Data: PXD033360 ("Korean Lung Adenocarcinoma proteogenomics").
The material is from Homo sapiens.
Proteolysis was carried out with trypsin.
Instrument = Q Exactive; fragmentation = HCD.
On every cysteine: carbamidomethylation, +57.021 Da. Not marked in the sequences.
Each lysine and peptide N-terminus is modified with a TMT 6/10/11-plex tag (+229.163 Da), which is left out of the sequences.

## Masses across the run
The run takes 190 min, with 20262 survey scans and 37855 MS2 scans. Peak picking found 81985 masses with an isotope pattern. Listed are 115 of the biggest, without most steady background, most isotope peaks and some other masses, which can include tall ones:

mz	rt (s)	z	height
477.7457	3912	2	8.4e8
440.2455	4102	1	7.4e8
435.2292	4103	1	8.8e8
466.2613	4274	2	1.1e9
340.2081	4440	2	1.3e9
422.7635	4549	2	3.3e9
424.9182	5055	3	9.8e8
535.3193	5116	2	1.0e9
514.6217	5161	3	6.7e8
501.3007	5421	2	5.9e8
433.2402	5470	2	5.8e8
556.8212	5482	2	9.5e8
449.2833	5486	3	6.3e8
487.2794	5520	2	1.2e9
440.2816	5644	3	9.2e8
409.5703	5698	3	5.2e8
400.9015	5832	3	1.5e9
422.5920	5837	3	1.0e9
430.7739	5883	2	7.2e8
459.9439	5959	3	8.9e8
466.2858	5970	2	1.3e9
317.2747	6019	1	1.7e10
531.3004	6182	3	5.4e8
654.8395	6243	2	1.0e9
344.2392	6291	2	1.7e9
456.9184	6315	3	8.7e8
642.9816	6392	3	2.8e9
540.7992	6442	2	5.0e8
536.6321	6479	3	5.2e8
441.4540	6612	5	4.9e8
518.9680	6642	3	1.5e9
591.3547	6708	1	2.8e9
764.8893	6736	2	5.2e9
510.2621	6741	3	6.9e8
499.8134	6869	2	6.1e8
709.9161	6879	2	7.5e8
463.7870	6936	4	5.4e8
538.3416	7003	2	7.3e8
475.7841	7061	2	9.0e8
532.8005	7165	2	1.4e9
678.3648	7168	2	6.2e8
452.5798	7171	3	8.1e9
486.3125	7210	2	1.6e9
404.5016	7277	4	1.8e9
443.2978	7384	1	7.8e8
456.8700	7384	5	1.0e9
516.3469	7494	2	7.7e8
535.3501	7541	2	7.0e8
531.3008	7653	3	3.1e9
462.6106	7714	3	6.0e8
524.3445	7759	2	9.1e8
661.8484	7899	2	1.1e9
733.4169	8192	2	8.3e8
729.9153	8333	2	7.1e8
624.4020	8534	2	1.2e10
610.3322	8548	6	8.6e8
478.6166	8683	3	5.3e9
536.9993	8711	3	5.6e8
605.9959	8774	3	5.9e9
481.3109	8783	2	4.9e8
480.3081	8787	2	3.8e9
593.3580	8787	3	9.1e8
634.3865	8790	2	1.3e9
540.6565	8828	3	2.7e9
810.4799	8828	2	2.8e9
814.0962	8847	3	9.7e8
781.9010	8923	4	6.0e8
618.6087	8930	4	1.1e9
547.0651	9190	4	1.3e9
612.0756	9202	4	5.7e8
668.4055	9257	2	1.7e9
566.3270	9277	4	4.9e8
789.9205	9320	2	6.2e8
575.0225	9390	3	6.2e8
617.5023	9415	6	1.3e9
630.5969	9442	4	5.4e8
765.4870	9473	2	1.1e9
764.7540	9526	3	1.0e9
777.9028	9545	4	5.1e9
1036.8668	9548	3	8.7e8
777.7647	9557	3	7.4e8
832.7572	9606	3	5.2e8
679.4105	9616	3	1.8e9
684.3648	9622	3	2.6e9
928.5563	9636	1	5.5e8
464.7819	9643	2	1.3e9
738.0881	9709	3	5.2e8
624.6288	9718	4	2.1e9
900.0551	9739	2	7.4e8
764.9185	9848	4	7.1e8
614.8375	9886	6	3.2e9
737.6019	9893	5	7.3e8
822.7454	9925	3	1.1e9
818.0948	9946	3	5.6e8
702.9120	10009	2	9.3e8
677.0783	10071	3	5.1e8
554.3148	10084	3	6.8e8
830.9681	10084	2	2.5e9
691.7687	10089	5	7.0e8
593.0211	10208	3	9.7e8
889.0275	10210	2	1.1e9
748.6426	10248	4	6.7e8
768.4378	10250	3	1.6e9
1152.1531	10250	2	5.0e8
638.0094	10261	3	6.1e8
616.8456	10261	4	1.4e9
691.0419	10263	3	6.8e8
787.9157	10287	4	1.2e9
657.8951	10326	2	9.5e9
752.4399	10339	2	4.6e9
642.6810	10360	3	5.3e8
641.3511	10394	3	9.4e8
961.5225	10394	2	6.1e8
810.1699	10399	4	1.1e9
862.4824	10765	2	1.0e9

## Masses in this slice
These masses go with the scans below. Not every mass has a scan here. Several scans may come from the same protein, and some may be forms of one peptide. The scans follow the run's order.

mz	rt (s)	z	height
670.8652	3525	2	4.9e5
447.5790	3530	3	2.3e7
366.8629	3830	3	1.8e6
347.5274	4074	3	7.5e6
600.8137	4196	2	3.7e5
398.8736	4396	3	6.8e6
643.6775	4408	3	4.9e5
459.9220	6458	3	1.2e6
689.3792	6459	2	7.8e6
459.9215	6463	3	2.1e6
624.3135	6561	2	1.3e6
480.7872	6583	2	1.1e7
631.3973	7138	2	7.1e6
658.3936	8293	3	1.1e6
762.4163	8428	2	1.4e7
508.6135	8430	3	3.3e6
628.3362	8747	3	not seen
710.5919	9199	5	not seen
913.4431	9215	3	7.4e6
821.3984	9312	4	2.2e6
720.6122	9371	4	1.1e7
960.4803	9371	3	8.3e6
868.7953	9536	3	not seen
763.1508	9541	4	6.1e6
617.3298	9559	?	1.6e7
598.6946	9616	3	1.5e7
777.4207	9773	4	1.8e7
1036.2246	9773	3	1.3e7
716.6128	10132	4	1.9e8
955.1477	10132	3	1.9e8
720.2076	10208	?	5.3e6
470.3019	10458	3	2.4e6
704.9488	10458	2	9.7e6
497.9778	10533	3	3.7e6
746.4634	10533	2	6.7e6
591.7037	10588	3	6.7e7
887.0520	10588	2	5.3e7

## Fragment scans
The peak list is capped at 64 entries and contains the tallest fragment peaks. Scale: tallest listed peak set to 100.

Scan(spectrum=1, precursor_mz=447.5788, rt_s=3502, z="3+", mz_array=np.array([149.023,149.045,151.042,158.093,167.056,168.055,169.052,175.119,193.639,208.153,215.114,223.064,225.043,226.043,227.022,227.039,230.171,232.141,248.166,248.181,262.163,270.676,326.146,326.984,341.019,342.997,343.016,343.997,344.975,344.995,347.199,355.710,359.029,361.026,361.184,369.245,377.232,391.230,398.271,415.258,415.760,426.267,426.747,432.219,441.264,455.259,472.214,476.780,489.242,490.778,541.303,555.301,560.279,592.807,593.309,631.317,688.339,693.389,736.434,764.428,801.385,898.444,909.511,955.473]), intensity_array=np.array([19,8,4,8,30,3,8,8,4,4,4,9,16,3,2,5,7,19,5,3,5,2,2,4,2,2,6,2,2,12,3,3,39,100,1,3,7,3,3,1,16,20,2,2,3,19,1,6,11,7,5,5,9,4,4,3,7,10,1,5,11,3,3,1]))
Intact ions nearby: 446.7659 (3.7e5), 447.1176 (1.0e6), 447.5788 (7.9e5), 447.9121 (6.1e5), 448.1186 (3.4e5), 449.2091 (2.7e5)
Best candidate: RGPP[Oxidation]GAAGAEGR [probable, 90%]
Source protein: Collagen alpha-1(XI) chain (COL11A1, P12107)
Assigned peaks: y(1) 175.119; y(2) 232.141; y(3) 361.184; y(4) 432.219; y(5) 489.242; y(6) 560.279; y(7) 631.317; y(8) 688.339; y(9) 801.385; y(10) 898.444; b(1)^2 193.639; b(3)^2 270.676; b(5)^2 355.710; b(6)^2 391.230; b(7)^2 426.747; b(8) 909.511; b(8)^2 455.259; b(9)^2 490.778; b(10)^2 555.301; y(1)-NH3 158.093; y(2)-NH3 215.114; y(5)-NH3 472.214; b(2)-NH3 426.267; b(3)-NH3^2 262.163; b(5)-NH3 693.389; b(5)-NH3^2 347.199; b(6)-NH3 764.428; whole tag 230.171

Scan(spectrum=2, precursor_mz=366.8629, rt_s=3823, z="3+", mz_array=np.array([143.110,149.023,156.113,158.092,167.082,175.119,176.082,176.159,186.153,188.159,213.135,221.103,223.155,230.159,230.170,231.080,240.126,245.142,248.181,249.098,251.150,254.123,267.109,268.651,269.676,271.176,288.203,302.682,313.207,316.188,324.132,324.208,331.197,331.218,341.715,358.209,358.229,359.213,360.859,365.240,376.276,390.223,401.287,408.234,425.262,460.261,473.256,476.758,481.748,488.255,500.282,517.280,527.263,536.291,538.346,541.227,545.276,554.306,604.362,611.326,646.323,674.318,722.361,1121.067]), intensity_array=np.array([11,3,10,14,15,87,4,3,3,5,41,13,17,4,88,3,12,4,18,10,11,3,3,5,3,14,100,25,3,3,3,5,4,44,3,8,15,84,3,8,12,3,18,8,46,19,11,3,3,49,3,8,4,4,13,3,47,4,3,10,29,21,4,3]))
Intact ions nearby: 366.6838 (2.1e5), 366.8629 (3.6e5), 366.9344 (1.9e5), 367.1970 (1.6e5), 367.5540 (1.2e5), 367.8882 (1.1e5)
Best candidate: EEGEHIR [confident, 99%]
Source protein: Nuclear pore complex protein Nup88 (NUP88, Q99567)
Assigned peaks: y(1) 175.119; y(2) 288.203; y(3) 425.262; y(3)^2 213.135; y(4) 554.306; y(5) 611.326; b(1) 359.213; b(2) 488.255; b(3) 545.276; b(4) 674.318; y(1)-NH3 158.092; y(2)-NH3 271.176; y(3)-NH3 408.234; y(4)-H2O 536.291; y(4)-H2O^2 268.651; y(6)-H2O 722.361; b(3)-H2O 527.263; a(1) 331.218; a(2) 460.261; a(3) 517.280; a(4) 646.323; precursor-H2O^3 360.859; int(HI-CO) 223.155; int(EH-H2O) 249.098; int(HI) 251.150; int(EH) 267.109; int(GEH) 324.132; whole tag 230.170

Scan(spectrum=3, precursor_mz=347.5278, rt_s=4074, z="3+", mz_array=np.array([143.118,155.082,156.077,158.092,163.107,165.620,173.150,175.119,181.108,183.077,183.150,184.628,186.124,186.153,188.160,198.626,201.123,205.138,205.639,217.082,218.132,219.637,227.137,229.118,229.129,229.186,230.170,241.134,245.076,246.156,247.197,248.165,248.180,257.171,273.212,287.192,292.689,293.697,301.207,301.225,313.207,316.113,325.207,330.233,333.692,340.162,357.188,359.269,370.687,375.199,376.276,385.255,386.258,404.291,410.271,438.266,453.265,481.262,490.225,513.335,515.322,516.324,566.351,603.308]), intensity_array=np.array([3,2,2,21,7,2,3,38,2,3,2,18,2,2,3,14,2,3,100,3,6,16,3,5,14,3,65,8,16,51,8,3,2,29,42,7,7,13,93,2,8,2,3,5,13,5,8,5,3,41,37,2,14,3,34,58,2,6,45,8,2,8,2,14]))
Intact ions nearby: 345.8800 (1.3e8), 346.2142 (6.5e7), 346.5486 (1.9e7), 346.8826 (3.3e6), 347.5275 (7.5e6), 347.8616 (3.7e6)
Best candidate: AHLDEAR [confident, 99%]
Source protein: E3 ubiquitin-protein ligase BRE1A (RNF20, Q5VTR2)
Assigned peaks: y(1) 175.119; y(2) 246.156; y(3) 375.199; y(4) 490.225; y(5) 603.308; y(6)^2 370.687; b(1) 301.207; b(2) 438.266; b(2)^2 219.637; b(4)^2 333.692; y(1)-NH3 158.092; y(2)-NH3 229.129; y(3)-H2O 357.188; a(1) 273.212; a(2) 410.271; int(LD-CO) 201.123; int(DE-CO) 217.082; int(LD) 229.118; int(DE) 245.076; int(DEA) 316.113; whole tag 230.170

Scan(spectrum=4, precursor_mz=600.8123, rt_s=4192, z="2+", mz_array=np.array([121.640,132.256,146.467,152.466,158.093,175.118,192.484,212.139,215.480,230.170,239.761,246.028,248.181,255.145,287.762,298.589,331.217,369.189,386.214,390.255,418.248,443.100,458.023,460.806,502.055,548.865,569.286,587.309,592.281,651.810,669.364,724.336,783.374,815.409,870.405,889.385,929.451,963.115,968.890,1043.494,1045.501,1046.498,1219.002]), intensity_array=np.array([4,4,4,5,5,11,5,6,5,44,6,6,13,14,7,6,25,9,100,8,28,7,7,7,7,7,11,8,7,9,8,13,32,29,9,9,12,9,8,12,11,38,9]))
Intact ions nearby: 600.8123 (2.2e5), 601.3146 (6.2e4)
Best candidate: TSPGGADGGPR [confident, 99%]
Source protein: Dapper homolog 3 (DACT3, Q96B18)
Assigned peaks: y(1) 175.118; y(4) 386.214; y(9) 783.374; y(10) 870.405; b(1) 331.217; b(2) 418.248; b(7) 815.409; b(9) 929.451; y(1)-NH3 158.093; y(2)-NH3 255.145; y(4)-NH3 369.189; a(2) 390.255; whole tag 230.170

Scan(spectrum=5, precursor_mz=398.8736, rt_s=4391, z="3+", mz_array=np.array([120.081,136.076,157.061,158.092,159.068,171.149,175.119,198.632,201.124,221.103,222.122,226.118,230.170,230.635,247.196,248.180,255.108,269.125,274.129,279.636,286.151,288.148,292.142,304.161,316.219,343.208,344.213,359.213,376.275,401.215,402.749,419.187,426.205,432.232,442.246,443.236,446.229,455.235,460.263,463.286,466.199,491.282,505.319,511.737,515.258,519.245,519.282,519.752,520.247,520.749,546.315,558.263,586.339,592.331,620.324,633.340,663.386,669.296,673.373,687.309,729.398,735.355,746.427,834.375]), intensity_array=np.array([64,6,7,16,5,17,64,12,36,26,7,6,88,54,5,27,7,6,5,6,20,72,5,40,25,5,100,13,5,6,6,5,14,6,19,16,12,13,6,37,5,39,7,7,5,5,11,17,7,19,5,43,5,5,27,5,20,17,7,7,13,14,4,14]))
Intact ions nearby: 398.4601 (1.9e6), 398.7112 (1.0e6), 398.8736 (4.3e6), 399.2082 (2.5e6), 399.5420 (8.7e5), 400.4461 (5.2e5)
Best candidate: NFEDRER [confident, 99%]
Source protein: Rho guanine nucleotide exchange factor 2 (ARHGEF2, Q92974)
Assigned peaks: y(1) 175.119; y(2) 304.161; y(3) 460.263; y(3)^2 230.635; y(4)^2 288.148; y(6)^2 426.205; b(1) 344.213; b(2) 491.282; b(3) 620.324; b(4) 735.355; b(5)^2 446.229; y(1)-NH3 158.092; y(2)-H2O 286.151; y(3)-NH3 443.236; y(3)-NH3^2 222.122; y(4)-NH3 558.263; y(4)-NH3^2 279.636; y(5)-NH3 687.309; y(6)-NH3 834.375; a(1) 316.219; a(2) 463.286; a(3) 592.331; F immonium 120.081; whole tag 230.170

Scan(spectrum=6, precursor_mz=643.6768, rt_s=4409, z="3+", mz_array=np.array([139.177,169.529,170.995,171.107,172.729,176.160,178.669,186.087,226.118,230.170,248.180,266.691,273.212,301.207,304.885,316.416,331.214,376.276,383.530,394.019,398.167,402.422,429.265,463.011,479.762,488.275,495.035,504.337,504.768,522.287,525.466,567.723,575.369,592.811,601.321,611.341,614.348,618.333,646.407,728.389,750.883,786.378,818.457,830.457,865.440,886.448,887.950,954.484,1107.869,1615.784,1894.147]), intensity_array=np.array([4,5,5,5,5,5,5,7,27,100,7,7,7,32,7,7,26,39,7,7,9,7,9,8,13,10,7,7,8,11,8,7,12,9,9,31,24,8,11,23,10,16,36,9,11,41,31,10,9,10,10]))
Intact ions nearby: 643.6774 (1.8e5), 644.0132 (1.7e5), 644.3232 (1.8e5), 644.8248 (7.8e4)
Best candidate: AQGQGGPEQGEERK [probable, 95%]
Source protein: Rho guanine nucleotide exchange factor 5 (ARHGEF5, Q12774) (or a close relative)
Assigned peaks: y(1) 376.276; y(2)^2 266.691; y(3)^2 331.214; y(6)^2 488.275; y(8)^2 601.321; y(12)^2 750.883; b(1) 301.207; b(2) 429.265; b(4) 614.348; b(6) 728.389; b(8) 954.484; y(5)-NH3 830.457; y(6)-NH3^2 479.762; y(8)-NH3^2 592.811; a(1) 273.212; whole tag 230.170

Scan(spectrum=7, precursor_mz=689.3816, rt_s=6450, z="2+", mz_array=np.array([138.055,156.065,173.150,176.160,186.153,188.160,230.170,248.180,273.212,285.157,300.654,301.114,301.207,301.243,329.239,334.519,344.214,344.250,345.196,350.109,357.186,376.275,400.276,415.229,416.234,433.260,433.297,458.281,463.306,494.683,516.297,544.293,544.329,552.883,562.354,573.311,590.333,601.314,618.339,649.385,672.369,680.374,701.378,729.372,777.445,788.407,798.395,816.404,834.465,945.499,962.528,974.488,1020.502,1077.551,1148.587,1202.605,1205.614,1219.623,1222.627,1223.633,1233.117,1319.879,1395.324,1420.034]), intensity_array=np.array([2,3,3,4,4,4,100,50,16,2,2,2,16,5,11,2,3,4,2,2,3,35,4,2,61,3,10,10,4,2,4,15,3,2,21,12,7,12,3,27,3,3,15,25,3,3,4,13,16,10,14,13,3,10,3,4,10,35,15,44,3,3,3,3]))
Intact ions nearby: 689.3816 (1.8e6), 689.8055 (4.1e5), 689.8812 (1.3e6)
Best candidate: ADQGQSWK [confident, 99%]
Source protein: Glutathione S-transferase P (GSTP1, P09211)
Assigned peaks: y(1) 376.275; y(2) 562.354; y(3) 649.385; y(4) 777.445; y(5) 834.465; y(6) 962.528; y(7) 1077.551; b(1) 301.207; b(2) 416.234; b(3) 544.293; b(4) 601.314; b(5) 729.372; b(6) 816.404; y(6)-NH3 945.499; b(6)-H2O 798.395; a(1) 273.212; a(3) 516.297; a(5) 701.378; a(6) 788.407; precursor-H2O^2 680.374; int(DQG) 301.114; whole tag 230.170

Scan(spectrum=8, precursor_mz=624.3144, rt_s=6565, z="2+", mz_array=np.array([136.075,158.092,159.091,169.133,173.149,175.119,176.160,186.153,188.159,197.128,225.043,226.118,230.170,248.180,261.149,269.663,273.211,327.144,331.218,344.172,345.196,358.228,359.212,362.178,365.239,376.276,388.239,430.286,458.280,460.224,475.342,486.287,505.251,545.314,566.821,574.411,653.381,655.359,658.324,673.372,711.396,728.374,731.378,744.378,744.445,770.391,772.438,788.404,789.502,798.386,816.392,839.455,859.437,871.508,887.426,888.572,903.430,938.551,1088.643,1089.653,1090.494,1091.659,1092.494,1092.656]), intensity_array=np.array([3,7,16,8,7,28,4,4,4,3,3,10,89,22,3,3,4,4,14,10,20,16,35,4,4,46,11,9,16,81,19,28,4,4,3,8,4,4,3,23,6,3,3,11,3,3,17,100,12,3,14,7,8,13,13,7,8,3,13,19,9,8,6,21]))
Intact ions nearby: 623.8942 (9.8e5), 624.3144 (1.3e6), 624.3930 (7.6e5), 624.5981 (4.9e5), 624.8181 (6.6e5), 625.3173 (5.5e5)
Best candidate: DDPTTGAWR [confident, 99%]
Source protein: Cadherin-13 (CDH13, P55290)
Assigned peaks: y(1) 175.119; y(7) 788.404; y(8) 903.430; b(1) 345.196; b(2) 460.224; b(4) 658.324; b(6) 816.392; b(7) 887.426; y(1)-NH3 158.092; y(2)-NH3 344.172; y(7)-H2O 770.391; b(6)-H2O 798.386; a(7) 859.437; W immonium 159.091; whole tag 230.170
Further peaks fit a co-eluting peptide: EVSQVVK, 2+, precursor 623.89. Ions: y(1) 376.276; b(2) 458.280; y(2) 475.342; b(3) 545.314; y(3) 574.411; b(4) 673.372; b(5) 772.438; y(5) 789.502; b(6) 871.508; y(6) 888.572

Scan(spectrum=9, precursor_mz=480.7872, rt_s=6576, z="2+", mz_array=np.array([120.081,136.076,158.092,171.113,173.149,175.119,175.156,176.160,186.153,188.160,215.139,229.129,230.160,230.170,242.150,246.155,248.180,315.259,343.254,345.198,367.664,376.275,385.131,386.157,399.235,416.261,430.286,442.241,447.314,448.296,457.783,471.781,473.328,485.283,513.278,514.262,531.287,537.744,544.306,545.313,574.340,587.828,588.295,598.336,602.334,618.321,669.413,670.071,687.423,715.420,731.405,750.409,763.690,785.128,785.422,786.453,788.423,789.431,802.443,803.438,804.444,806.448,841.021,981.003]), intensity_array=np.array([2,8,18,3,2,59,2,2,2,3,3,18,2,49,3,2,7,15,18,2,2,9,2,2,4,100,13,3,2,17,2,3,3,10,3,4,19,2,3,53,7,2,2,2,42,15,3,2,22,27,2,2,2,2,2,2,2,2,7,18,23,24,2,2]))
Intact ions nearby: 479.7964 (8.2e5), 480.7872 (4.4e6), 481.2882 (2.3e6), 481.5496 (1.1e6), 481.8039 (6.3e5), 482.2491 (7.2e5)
Best candidate: LSN[Deamidated]GLAR [confident, 99%]
Source protein: Drebrin (DBN1, Q16643)
Assigned peaks: y(1) 175.119; y(2) 246.155; y(4) 416.261; y(5) 531.287; y(6) 618.321; b(1) 343.254; b(2) 430.286; b(3) 545.313; b(4) 602.334; b(5) 715.420; b(6) 786.453; y(1)-NH3 158.092; y(2)-NH3 229.129; y(4)-NH3 399.235; y(5)-NH3 514.262; a(1) 315.259; a(4) 574.340; a(5) 687.423; precursor-H2O^2 471.781; int(GL) 171.113; int(GLA) 242.150; whole tag 230.170

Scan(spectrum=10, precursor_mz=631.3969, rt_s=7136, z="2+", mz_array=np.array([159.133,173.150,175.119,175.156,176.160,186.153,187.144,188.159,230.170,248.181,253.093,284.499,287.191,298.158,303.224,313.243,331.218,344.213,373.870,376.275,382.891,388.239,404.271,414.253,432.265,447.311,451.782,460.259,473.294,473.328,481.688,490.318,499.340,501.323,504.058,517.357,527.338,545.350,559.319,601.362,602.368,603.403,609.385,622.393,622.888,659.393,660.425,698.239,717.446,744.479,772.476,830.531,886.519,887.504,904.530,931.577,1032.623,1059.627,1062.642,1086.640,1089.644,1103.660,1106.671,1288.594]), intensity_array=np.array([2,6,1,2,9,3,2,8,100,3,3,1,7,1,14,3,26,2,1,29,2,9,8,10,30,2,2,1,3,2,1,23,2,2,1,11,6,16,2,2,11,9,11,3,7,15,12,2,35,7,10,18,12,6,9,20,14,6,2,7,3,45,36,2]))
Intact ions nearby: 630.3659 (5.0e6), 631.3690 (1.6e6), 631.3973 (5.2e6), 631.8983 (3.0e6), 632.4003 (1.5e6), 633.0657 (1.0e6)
Best candidate: TLTNLNK [unlikely, 30%]
Assigned peaks: y(1) 376.275; y(2) 490.318; y(3) 603.403; y(4) 717.446; y(6) 931.577; b(1) 331.218; b(3) 545.350; b(4) 659.393; b(5) 772.476; b(6) 886.519; y(2)-NH3 473.294; b(3)-H2O 527.338; a(1) 303.224; a(3) 517.357; a(5) 744.479; precursor-H2O^2 622.393; precursor-NH3^2 622.888; whole tag 230.170

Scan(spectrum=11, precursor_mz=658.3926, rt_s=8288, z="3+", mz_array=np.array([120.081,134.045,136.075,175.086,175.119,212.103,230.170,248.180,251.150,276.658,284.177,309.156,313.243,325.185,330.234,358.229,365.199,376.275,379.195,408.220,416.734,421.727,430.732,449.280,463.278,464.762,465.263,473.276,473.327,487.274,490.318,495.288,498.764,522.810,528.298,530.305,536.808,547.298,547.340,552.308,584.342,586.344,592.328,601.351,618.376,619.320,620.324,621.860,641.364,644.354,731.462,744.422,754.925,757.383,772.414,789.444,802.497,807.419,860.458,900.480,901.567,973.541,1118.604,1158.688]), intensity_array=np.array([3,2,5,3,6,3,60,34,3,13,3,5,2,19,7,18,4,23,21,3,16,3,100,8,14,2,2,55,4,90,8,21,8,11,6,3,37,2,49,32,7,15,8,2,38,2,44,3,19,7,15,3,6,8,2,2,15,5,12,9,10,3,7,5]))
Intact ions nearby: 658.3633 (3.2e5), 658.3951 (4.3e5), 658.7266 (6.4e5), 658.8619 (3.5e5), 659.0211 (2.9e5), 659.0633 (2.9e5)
Best candidate: QHGPPNIVVAIAGNK [confident, 99%]
Source protein: Ras-related protein Rab-22A (RAB22A, Q9UL26)
Assigned peaks: y(1) 376.275; y(2) 490.318; y(3) 547.340; y(4) 618.376; y(5) 731.462; y(6) 802.497; y(7) 901.567; b(1) 358.229; b(2) 495.288; b(3) 552.308; b(3)^2 276.658; b(4)^2 325.185; b(6) 860.458; b(6)^2 430.732; b(7) 973.541; b(7)^2 487.274; b(8)^2 536.808; b(9)^2 586.344; b(10)^2 621.860; y(4)-NH3 601.351; b(5)-NH3^2 365.199; b(6)-H2O^2 421.727; b(8)-NH3^2 528.298; a(1) 330.234; int(PN) 212.103; int(PPN) 309.156; whole tag 230.170

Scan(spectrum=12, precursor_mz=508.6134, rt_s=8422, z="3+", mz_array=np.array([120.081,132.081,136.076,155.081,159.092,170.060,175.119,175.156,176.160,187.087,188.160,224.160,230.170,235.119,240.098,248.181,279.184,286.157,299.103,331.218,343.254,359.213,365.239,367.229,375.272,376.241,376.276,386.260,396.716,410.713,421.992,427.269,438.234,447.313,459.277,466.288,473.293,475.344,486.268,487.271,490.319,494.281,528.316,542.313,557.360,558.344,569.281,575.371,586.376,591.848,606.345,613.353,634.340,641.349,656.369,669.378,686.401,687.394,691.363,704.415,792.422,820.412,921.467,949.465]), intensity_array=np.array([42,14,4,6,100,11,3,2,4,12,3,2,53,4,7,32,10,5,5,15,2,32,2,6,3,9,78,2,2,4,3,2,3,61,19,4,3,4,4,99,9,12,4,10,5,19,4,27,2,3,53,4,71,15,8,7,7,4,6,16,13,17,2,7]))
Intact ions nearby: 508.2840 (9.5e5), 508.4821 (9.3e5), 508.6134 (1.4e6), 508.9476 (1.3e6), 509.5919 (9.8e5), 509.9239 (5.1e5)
Best candidate: EQFWEQAK [confident, 99%]
Source protein: Drebrin (DBN1, Q16643)
Assigned peaks: y(1) 376.276; y(2) 447.313; y(2)^2 224.160; y(3) 575.371; y(4) 704.415; b(1) 359.213; b(2) 487.271; b(3) 634.340; b(4) 820.412; b(5) 949.465; y(3)-H2O 557.360; y(3)-NH3 558.344; y(4)-H2O 686.401; y(4)-NH3 687.394; a(1) 331.218; a(2) 459.277; a(3) 606.345; a(4) 792.422; a(5) 921.467; F immonium 120.081; W immonium 159.092; whole tag 230.170

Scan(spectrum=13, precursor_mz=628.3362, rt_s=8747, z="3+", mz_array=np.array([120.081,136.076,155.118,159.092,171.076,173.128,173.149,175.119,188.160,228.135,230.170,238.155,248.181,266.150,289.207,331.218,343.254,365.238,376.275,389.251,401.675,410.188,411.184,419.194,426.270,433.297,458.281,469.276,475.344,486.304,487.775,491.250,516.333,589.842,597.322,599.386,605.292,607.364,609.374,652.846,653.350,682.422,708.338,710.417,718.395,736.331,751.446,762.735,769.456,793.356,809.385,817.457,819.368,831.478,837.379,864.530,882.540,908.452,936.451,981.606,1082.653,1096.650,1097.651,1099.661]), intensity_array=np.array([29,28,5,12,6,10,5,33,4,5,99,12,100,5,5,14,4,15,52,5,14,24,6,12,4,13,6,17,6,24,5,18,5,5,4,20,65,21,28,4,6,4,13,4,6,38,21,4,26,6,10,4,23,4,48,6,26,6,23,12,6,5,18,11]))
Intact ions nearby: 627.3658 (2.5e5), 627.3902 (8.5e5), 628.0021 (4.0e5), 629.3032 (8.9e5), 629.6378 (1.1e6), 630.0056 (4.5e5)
Best candidate: TCNMTVLSM[Oxidation]LPTLR isolated at M+1 [probable, 90%]
Source protein: Peroxisomal biogenesis factor 3 (PEX3, P56589)
Assigned peaks: y(1) 175.119; y(3) 389.251; y(4) 486.304; y(5) 599.386; b(1) 331.218; b(2) 491.250; b(3) 605.292; b(4) 736.331; b(5) 837.379; b(6) 936.451; y(4)-NH3 469.276; y(6)-CH4SO 682.422; y(7)-CH4SO 769.456; y(8)-CH4SO 882.540; y(9)-CH4SO 981.606; y(10)-CH4SO 1082.653; b(5)-H2O 819.368; a(4) 708.338; a(5) 809.385; a(6) 908.452; whole tag 230.170

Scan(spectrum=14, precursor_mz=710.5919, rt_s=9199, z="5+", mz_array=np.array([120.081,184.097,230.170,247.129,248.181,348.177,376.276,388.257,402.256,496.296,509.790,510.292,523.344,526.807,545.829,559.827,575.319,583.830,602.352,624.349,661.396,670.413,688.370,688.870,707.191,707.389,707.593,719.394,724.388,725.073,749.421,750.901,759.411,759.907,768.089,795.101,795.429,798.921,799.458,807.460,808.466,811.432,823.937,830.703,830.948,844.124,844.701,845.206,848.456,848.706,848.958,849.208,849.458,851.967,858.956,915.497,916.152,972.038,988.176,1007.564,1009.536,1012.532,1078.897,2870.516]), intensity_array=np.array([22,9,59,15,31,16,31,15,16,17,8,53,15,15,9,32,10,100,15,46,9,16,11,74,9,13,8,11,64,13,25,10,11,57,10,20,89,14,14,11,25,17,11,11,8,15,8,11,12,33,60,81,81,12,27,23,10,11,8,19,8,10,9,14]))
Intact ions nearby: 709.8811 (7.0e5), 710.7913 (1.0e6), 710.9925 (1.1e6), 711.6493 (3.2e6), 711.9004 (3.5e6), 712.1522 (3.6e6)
Best candidate: KSESEVEEAAAIIAQRPDNPREFFK [confident, 99%]
Source protein: Drebrin (DBN1, Q16643)
Assigned peaks: y(1) 376.276; y(2) 523.344; y(3) 670.413; y(4) 799.458; y(6)^2 526.807; y(7)^2 583.830; y(17)^3 725.073; y(18)^3 768.089; y(20)^3 844.124; y(22)^3 916.152; y(24)^3 988.176; b(3)^2 402.256; b(5)^2 510.292; b(6)^2 559.827; b(7)^2 624.349; b(8)^2 688.870; b(9)^2 724.388; b(10)^2 759.907; b(11)^2 795.429; b(12)^2 851.967; b(18)^3 795.101; b(23)^3 1009.536; y(7)-NH3^2 575.319; y(10)-NH3^2 759.411; y(12)-NH3^2 858.956; y(13)-NH3^2 915.497; y(14)-NH3^2 972.038; y(15)-NH3^2 1007.564; b(10)-H2O^2 750.901; precursor-NH3^5 707.191; F immonium 120.081; whole tag 230.170; precursor-NH3^5 M+1 707.389; precursor-NH3^5 M+2 707.593

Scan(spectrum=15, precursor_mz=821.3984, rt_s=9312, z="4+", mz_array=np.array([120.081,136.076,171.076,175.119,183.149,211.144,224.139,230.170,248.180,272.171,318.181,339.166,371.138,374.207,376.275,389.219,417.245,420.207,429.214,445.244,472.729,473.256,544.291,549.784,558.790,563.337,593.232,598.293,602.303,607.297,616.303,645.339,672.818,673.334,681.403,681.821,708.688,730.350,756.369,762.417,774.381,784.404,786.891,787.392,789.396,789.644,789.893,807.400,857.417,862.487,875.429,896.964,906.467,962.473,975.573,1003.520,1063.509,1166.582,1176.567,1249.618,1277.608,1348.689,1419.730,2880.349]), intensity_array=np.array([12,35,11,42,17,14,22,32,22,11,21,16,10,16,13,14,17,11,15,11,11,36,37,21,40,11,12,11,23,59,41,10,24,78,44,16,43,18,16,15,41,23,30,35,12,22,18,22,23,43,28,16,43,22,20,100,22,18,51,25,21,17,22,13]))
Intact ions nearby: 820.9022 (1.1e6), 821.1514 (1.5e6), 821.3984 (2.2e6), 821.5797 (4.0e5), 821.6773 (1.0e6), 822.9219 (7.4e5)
Best candidate: NEAETTSM[Oxidation]VSMPLYAVM[Oxidation]YPVFNELER [possible, 45%]; NEAETTSMVSM[Oxidation]PLYAVM[Oxidation]YPVFNELER [unlikely, 25%]; NEAETTSM[Oxidation]VSM[Oxidation]PLYAVMYPVFNELER [unlikely, 20%]
Localization is not certain.
Source protein: Programmed cell death protein 10 (PDCD10, Q9BUL8)
Assigned peaks under the best match: y(1) 175.119; y(3) 417.245; y(6) 807.400; y(7) 906.467; y(8) 1003.520; y(9) 1166.582; b(2) 473.256; b(3) 544.291; b(4) 673.334; b(5) 774.381; b(6) 875.429; y(10)-CH4SO 1249.618; y(11)-CH4SO 1348.689; y(12)-CH4SO 1419.730; b(5)-H2O 756.369; b(6)-H2O 857.417; a(4) 645.339; int(PLY) 374.207; int(SMPL) 429.214; int(PLYA) 445.244; F immonium 120.081; Y immonium 136.076; whole tag 230.170

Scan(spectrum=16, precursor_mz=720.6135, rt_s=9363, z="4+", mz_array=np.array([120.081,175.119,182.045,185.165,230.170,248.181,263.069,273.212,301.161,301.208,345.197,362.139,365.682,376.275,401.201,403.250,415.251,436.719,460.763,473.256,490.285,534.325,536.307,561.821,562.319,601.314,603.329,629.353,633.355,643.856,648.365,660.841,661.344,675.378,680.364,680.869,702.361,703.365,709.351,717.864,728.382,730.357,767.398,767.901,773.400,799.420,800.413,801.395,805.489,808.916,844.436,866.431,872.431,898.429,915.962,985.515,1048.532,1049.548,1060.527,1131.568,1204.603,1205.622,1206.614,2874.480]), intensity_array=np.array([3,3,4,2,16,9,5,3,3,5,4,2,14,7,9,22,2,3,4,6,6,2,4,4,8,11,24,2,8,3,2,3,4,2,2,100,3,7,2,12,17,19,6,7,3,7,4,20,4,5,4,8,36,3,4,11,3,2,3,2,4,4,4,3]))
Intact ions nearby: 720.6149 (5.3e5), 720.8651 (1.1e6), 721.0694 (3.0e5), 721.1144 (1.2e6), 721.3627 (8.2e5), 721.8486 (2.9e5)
Best candidate: DQQEAALVDM[Oxidation]VNDGVEDLRCK [confident, 99%]
Source protein: Glutathione S-transferase P (GSTP1, P09211)
Assigned peaks: y(1) 376.275; y(2) 536.307; y(4) 805.489; y(4)^2 403.250; y(5)^2 460.763; y(8)^2 603.329; y(9)^2 660.841; y(10)^2 717.864; y(11)^2 767.398; y(13)^2 898.429; b(1) 345.197; b(2) 473.256; b(3) 601.314; b(4) 730.357; b(5) 801.395; b(6) 872.431; b(7) 985.515; y(3)-NH3 675.378; y(10)-NH3^2 709.351; y(13)-CH4SO^2 866.431; a(4) 702.361; a(5) 773.400; a(6) 844.436; int(VDM[Oxidation]) 362.139; whole tag 230.170; y(9)^2 M+1 661.344; y(11)^2 M+1 767.901

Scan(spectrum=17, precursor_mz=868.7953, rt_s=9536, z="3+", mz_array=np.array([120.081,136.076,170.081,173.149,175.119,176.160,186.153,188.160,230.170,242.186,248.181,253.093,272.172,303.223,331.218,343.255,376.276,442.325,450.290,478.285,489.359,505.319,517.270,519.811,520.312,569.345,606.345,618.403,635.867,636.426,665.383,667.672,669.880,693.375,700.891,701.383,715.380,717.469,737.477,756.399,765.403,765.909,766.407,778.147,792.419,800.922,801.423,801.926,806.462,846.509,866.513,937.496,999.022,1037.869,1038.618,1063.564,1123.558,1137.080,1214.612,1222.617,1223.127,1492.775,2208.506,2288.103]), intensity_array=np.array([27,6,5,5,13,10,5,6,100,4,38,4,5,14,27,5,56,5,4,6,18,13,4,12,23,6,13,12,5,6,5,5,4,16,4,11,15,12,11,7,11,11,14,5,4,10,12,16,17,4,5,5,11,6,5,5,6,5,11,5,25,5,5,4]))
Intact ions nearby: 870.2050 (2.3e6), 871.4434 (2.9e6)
Best candidate: TFQSLMNSNSNFREVLEK isolated at M+2 [probable, 95%]
Source protein: Rho guanine nucleotide exchange factor 5 (ARHGEF5, Q12774)
Assigned peaks: y(1) 376.276; y(2) 505.319; y(3) 618.403; y(4) 717.469; y(5) 846.509; y(15)^2 999.022; b(1) 331.218; b(2) 478.285; b(3) 606.345; b(4) 693.375; b(5) 806.462; b(6) 937.496; a(1) 303.223; a(2) 450.290; a(4) 665.383; F immonium 120.081; whole tag 230.170

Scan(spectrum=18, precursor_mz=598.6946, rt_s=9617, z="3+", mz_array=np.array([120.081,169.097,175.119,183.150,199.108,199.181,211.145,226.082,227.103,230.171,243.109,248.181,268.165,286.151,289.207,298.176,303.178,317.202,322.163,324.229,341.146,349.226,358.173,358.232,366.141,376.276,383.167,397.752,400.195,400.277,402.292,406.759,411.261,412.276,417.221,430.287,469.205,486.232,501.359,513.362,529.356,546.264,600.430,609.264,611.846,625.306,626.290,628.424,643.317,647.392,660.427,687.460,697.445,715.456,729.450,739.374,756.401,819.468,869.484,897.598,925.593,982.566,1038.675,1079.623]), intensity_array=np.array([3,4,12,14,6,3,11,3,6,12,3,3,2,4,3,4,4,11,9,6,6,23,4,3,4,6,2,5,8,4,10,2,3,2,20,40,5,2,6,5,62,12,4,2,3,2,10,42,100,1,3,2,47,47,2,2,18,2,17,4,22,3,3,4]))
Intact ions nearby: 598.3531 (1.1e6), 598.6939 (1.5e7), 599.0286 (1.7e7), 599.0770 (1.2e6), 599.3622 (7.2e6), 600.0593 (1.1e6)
Best candidate: SIVVSPILIPENQR [confident, 99%]
Source protein: Cadherin-13 (CDH13, P55290)
Assigned peaks: y(1) 175.119; y(2) 303.178; y(3) 417.221; y(4) 546.264; y(5) 643.317; y(5)^2 322.163; y(6) 756.401; y(7) 869.484; y(8) 982.566; y(9) 1079.623; b(1) 317.202; b(2) 430.287; b(3) 529.356; b(4) 628.424; b(5) 715.456; b(7) 925.593; b(8) 1038.675; y(2)-NH3 286.151; y(3)-NH3 400.195; y(5)-H2O 625.306; y(5)-NH3 626.290; y(6)-NH3 739.374; b(2)-H2O 412.276; b(5)-H2O 697.445; a(1) 289.207; a(2) 402.292; a(3) 501.359; a(4) 600.430; a(5) 687.460; a(7) 897.598; int(PI-CO) 183.150; int(PE-CO) 199.108; int(PI) 211.145; int(PE) 227.103; int(NQ) 243.109; int(SPI) 298.176; int(PIL) 324.229; int(PEN) 341.146; int(SPIL) 411.261; int(PENQ) 469.205; whole tag 230.171

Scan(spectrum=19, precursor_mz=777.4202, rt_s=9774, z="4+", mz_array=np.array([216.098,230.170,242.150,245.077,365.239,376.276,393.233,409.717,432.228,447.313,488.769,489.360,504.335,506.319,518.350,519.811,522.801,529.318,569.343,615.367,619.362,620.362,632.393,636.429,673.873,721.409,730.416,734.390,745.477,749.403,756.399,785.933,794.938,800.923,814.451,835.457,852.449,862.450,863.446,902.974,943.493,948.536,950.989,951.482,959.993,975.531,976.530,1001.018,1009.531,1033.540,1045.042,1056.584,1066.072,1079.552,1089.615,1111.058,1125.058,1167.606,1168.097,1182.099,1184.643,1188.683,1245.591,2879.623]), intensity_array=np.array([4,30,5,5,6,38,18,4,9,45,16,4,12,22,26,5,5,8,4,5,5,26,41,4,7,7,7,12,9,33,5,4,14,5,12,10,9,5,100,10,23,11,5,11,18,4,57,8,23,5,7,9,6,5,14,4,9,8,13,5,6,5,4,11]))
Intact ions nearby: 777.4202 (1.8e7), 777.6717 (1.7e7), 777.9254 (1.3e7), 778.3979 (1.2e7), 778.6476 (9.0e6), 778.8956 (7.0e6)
Best candidate: YINENLIVNTDELGRDCLINAAK [confident, 99%]
Source protein: T-complex protein 1 subunit alpha (TCP1, P17987)
Assigned peaks: y(1) 376.276; y(2) 447.313; y(3) 518.350; y(4) 632.393; y(5) 745.477; y(10)^2 673.873; y(11)^2 730.416; y(12)^2 794.938; y(13)^2 852.449; y(14)^2 902.974; y(15)^2 959.993; y(16)^2 1009.531; y(17)^2 1066.072; b(1) 393.233; b(2) 506.319; b(3) 620.362; b(4) 749.403; b(5) 863.446; b(6) 976.530; b(7) 1089.615; b(8) 1188.683; b(16)^2 1045.042; b(17)^2 1125.058; y(4)-NH3 615.367; y(11)-H2O^2 721.409; y(12)-H2O^2 785.933; y(15)-H2O^2 950.989; y(15)-NH3^2 951.482; y(16)-NH3^2 1001.018; a(1) 365.239; a(5) 835.457; a(6) 948.536; int(NT) 216.098; int(DE) 245.077; whole tag 230.170

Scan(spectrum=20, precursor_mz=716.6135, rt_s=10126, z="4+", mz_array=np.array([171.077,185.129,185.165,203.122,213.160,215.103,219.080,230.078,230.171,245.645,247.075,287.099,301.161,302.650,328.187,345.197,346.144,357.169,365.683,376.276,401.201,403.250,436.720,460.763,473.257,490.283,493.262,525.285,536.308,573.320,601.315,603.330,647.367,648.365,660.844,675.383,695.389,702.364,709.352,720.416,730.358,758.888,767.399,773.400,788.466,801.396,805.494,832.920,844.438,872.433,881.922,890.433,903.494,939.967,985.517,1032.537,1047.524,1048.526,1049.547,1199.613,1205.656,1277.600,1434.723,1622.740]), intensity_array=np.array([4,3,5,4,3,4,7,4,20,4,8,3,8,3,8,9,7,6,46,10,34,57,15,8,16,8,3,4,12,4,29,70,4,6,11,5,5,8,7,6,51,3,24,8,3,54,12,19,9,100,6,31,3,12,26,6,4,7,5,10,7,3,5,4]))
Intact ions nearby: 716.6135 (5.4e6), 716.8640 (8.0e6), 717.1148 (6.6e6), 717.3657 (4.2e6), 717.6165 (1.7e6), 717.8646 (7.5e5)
Against scan 16, the neutral mass is about 16.00 Da lighter. Recurring here: that scan's y(1), y(2), y(4), y(4)^2, y(5)^2, y(8)^2, y(9)^2 and y(11)^2. Moved by the same mass, divided by the ion's charge: scan 16's y(13)^2 to 890.433.
Best candidate: DQQEAALVDMVNDGVEDLRCK [confident, 99%]
Source protein: Glutathione S-transferase P (GSTP1, P09211)
Assigned peaks: y(1) 376.276; y(2) 536.308; y(4) 805.494; y(4)^2 403.250; y(5)^2 460.763; y(6)^2 525.285; y(8) 1205.656; y(8)^2 603.330; y(9)^2 660.844; y(10) 1434.723; y(11)^2 767.399; y(12)^2 832.920; y(13)^2 890.433; y(14)^2 939.967; b(1) 345.197; b(2) 473.257; b(3) 601.315; b(4) 730.358; b(5) 801.396; b(6) 872.433; b(7) 985.517; b(9) 1199.613; y(3)-NH3 675.383; y(4)-NH3 788.466; y(5)-NH3 903.494; y(6)-NH3 1032.537; y(10)-NH3^2 709.352; y(11)-NH3^2 758.888; y(13)-NH3^2 881.922; a(3) 573.320; a(4) 702.364; a(5) 773.400; a(6) 844.438; int(AL) 185.129; int(LV-CO) 185.165; int(LV) 213.160; int(VD) 215.103; int(DM-CO) 219.080; int(ND) 230.078; int(DM) 247.075; int(NDG) 287.099; int(LVD) 328.187; int(VDM) 346.144; whole tag 230.171

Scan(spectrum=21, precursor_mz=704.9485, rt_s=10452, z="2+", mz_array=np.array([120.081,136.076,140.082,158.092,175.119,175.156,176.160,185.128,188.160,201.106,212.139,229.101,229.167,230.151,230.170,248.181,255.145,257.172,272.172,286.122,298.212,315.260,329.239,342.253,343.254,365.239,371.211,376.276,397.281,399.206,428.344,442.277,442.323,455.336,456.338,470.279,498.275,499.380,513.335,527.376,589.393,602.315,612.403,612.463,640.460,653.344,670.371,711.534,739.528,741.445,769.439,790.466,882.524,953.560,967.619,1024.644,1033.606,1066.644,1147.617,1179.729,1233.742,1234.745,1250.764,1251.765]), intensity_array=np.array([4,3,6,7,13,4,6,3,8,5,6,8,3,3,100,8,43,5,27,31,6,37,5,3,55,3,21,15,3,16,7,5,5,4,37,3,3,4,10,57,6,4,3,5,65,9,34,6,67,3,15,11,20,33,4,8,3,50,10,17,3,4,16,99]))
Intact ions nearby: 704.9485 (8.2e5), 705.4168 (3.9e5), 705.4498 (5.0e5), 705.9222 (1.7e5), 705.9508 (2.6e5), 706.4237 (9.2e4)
Best candidate: LLALVPMGIPR [confident, 99%]
Source protein: Cytochrome P450 2S1 (CYP2S1, Q96SQ9)
Assigned peaks: y(1) 175.119; y(2) 272.172; y(4) 442.277; y(6) 670.371; y(7) 769.439; y(8) 882.524; y(9) 953.560; y(10) 1066.644; b(1) 343.254; b(2) 456.338; b(3) 527.376; b(4) 640.460; b(5) 739.528; b(7) 967.619; b(8) 1024.644; y(1)-NH3 158.092; y(2)-NH3 255.145; y(6)-NH3 653.344; a(1) 315.260; a(2) 428.344; a(3) 499.380; a(4) 612.463; a(5) 711.534; int(LA) 185.128; int(PM-CO) 201.106; int(PM) 229.101; int(PMG) 286.122; int(LAL) 298.212; int(LALV) 397.281; int(PMGI) 399.206; whole tag 230.170

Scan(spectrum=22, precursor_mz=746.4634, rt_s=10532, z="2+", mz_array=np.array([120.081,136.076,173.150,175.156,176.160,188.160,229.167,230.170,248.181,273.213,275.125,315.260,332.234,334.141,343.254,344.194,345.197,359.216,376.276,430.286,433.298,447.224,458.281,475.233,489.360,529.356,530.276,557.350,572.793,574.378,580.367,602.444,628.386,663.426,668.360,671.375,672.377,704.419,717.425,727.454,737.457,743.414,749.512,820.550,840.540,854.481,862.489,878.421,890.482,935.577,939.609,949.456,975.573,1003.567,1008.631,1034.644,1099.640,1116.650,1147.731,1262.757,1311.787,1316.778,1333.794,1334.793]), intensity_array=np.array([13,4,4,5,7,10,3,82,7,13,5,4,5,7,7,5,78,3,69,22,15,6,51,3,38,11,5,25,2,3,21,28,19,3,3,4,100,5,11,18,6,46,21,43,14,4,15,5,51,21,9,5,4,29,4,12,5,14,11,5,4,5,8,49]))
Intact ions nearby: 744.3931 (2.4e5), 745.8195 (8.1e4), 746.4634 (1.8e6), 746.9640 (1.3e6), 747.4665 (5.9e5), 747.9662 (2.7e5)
Best candidate: DLVDAFLLK [confident, 99%]
Source protein: Cytochrome P450 2S1 (CYP2S1, Q96SQ9)
Assigned peaks: y(1) 376.276; y(2) 489.360; y(3) 602.444; y(4) 749.512; y(5) 820.550; y(6) 935.577; y(7) 1034.644; y(8) 1147.731; b(1) 345.197; b(2) 458.281; b(3) 557.350; b(4) 672.377; b(5) 743.414; b(6) 890.482; b(7) 1003.567; b(8) 1116.650; a(2) 430.286; a(3) 529.356; a(6) 862.489; a(7) 975.573; precursor-H2O^2 737.457; int(DAF) 334.141; int(DAFL) 447.224; F immonium 120.081; whole tag 230.170

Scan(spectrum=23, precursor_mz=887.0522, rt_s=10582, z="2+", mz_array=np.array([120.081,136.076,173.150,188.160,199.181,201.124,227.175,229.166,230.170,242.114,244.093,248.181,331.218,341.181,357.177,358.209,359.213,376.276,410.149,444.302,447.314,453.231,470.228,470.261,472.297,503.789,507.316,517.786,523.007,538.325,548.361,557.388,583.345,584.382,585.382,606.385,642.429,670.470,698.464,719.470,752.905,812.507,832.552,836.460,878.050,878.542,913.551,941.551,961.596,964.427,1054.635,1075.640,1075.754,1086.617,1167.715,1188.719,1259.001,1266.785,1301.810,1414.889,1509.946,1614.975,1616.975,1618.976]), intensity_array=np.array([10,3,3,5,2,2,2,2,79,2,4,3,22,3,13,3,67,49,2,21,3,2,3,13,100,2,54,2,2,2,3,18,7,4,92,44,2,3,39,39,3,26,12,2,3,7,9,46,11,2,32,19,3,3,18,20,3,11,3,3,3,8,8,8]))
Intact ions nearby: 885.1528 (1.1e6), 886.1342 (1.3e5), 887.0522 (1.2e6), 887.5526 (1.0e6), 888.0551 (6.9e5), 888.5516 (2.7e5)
Best candidate: ELIINEILVMK [confident, 99%]
Source protein: Serine/threonine-protein kinase PAK 2 (PAK2, Q13177)
Assigned peaks: y(1) 376.276; y(2) 507.316; y(3) 606.385; y(4) 719.470; y(5) 832.552; y(6) 961.596; y(7) 1075.640; y(7)^2 538.325; y(8) 1188.719; y(9) 1301.810; y(10) 1414.889; b(1) 359.213; b(2) 472.297; b(3) 585.382; b(4) 698.464; b(5) 812.507; b(6) 941.551; b(7) 1054.635; b(8) 1167.715; b(9) 1266.785; a(1) 331.218; a(2) 444.302; a(3) 557.388; a(4) 670.470; a(6) 913.551; precursor-H2O^2 878.050; precursor-NH3^2 878.542; int(LI-CO) 199.181; int(LI) 227.175; int(NE) 244.093; int(INE) 357.177; int(IINE) 470.261; whole tag 230.170

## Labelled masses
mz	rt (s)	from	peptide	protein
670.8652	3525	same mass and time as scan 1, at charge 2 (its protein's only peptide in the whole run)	RGPP[Oxidation]GAAGAEGR	COL11A1 (rests on one peptide)
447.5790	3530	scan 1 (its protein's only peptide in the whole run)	RGPP[Oxidation]GAAGAEGR	COL11A1 (rests on one peptide)
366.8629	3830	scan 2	EEGEHIR	NUP88
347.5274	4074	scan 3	AHLDEAR	RNF20
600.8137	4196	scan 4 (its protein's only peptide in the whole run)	TSPGGADGGPR	DACT3 (rests on one peptide)
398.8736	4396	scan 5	NFEDRER	ARHGEF2
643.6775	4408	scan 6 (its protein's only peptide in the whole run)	AQGQGGPEQGEERK	ARHGEF5 (or a close relative) (rests on one peptide)
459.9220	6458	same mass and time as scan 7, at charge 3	ADQGQSWK	GSTP1
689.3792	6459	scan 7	ADQGQSWK	GSTP1
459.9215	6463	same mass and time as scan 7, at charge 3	ADQGQSWK	GSTP1
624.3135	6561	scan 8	DDPTTGAWR	CDH13
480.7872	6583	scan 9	LSN[Deamidated]GLAR	DBN1
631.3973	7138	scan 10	TLTNLNK (only a guess)	-
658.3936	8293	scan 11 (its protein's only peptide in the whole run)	QHGPPNIVVAIAGNK	RAB22A (rests on one peptide)
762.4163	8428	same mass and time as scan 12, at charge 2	EQFWEQAK	DBN1
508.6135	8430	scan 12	EQFWEQAK	DBN1
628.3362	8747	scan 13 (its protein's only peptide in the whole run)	TCNMTVLSM[Oxidation]LPTLR isolated at M+1	PEX3 (rests on one peptide)
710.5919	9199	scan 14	KSESEVEEAAAIIAQRPDNPREFFK	DBN1
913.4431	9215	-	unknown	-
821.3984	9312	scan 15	NEAETTSM[Oxidation]VSMPLYAVM[Oxidation]YPVFNELER (site uncertain)	PDCD10
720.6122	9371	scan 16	DQQEAALVDM[Oxidation]VNDGVEDLRCK	GSTP1
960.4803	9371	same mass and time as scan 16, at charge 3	DQQEAALVDM[Oxidation]VNDGVEDLRCK	GSTP1
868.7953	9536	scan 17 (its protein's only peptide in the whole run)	TFQSLMNSNSNFREVLEK isolated at M+2	ARHGEF5 (rests on one peptide)
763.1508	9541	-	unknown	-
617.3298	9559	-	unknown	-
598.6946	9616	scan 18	SIVVSPILIPENQR	CDH13
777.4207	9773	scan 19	YINENLIVNTDELGRDCLINAAK	TCP1
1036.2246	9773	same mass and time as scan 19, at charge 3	YINENLIVNTDELGRDCLINAAK	TCP1
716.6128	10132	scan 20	DQQEAALVDMVNDGVEDLRCK	GSTP1
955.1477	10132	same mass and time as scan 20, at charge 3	DQQEAALVDMVNDGVEDLRCK	GSTP1
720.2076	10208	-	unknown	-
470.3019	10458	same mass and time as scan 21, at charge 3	LLALVPMGIPR	CYP2S1
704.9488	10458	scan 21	LLALVPMGIPR	CYP2S1
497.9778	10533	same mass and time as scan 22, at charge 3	DLVDAFLLK	CYP2S1
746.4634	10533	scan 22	DLVDAFLLK	CYP2S1
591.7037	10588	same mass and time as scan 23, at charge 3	ELIINEILVMK	PAK2
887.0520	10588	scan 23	ELIINEILVMK	PAK2

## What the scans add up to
- Scans 6 and 17: 2 peptides of Rho guanine nucleotide exchange factor 5 (ARHGEF5, Q12774). These scans cover residues 314-327 and 1277-1294 of its 1597 residues. 1 of the peptides could also come from a close relative.
- Scans 7, 16 and 20: 2 peptides of Glutathione S-transferase P (GSTP1, P09211). These scans cover residues 23-30 and 83-103 of its 210 residues.
- Scans 8 and 18: 2 peptides of Cadherin-13 (CDH13, P55290). These scans cover residues 139-152 and 389-397 of its 713 residues.
- Scans 9, 12 and 14: 3 peptides of Drebrin (DBN1, Q16643). These scans cover residues 133-139, 178-185 and 271-295 of its 649 residues.
- Scans 21 and 22: 2 peptides of Cytochrome P450 2S1 (CYP2S1, Q96SQ9). These scans cover residues 267-275 and 363-373 of its 504 residues.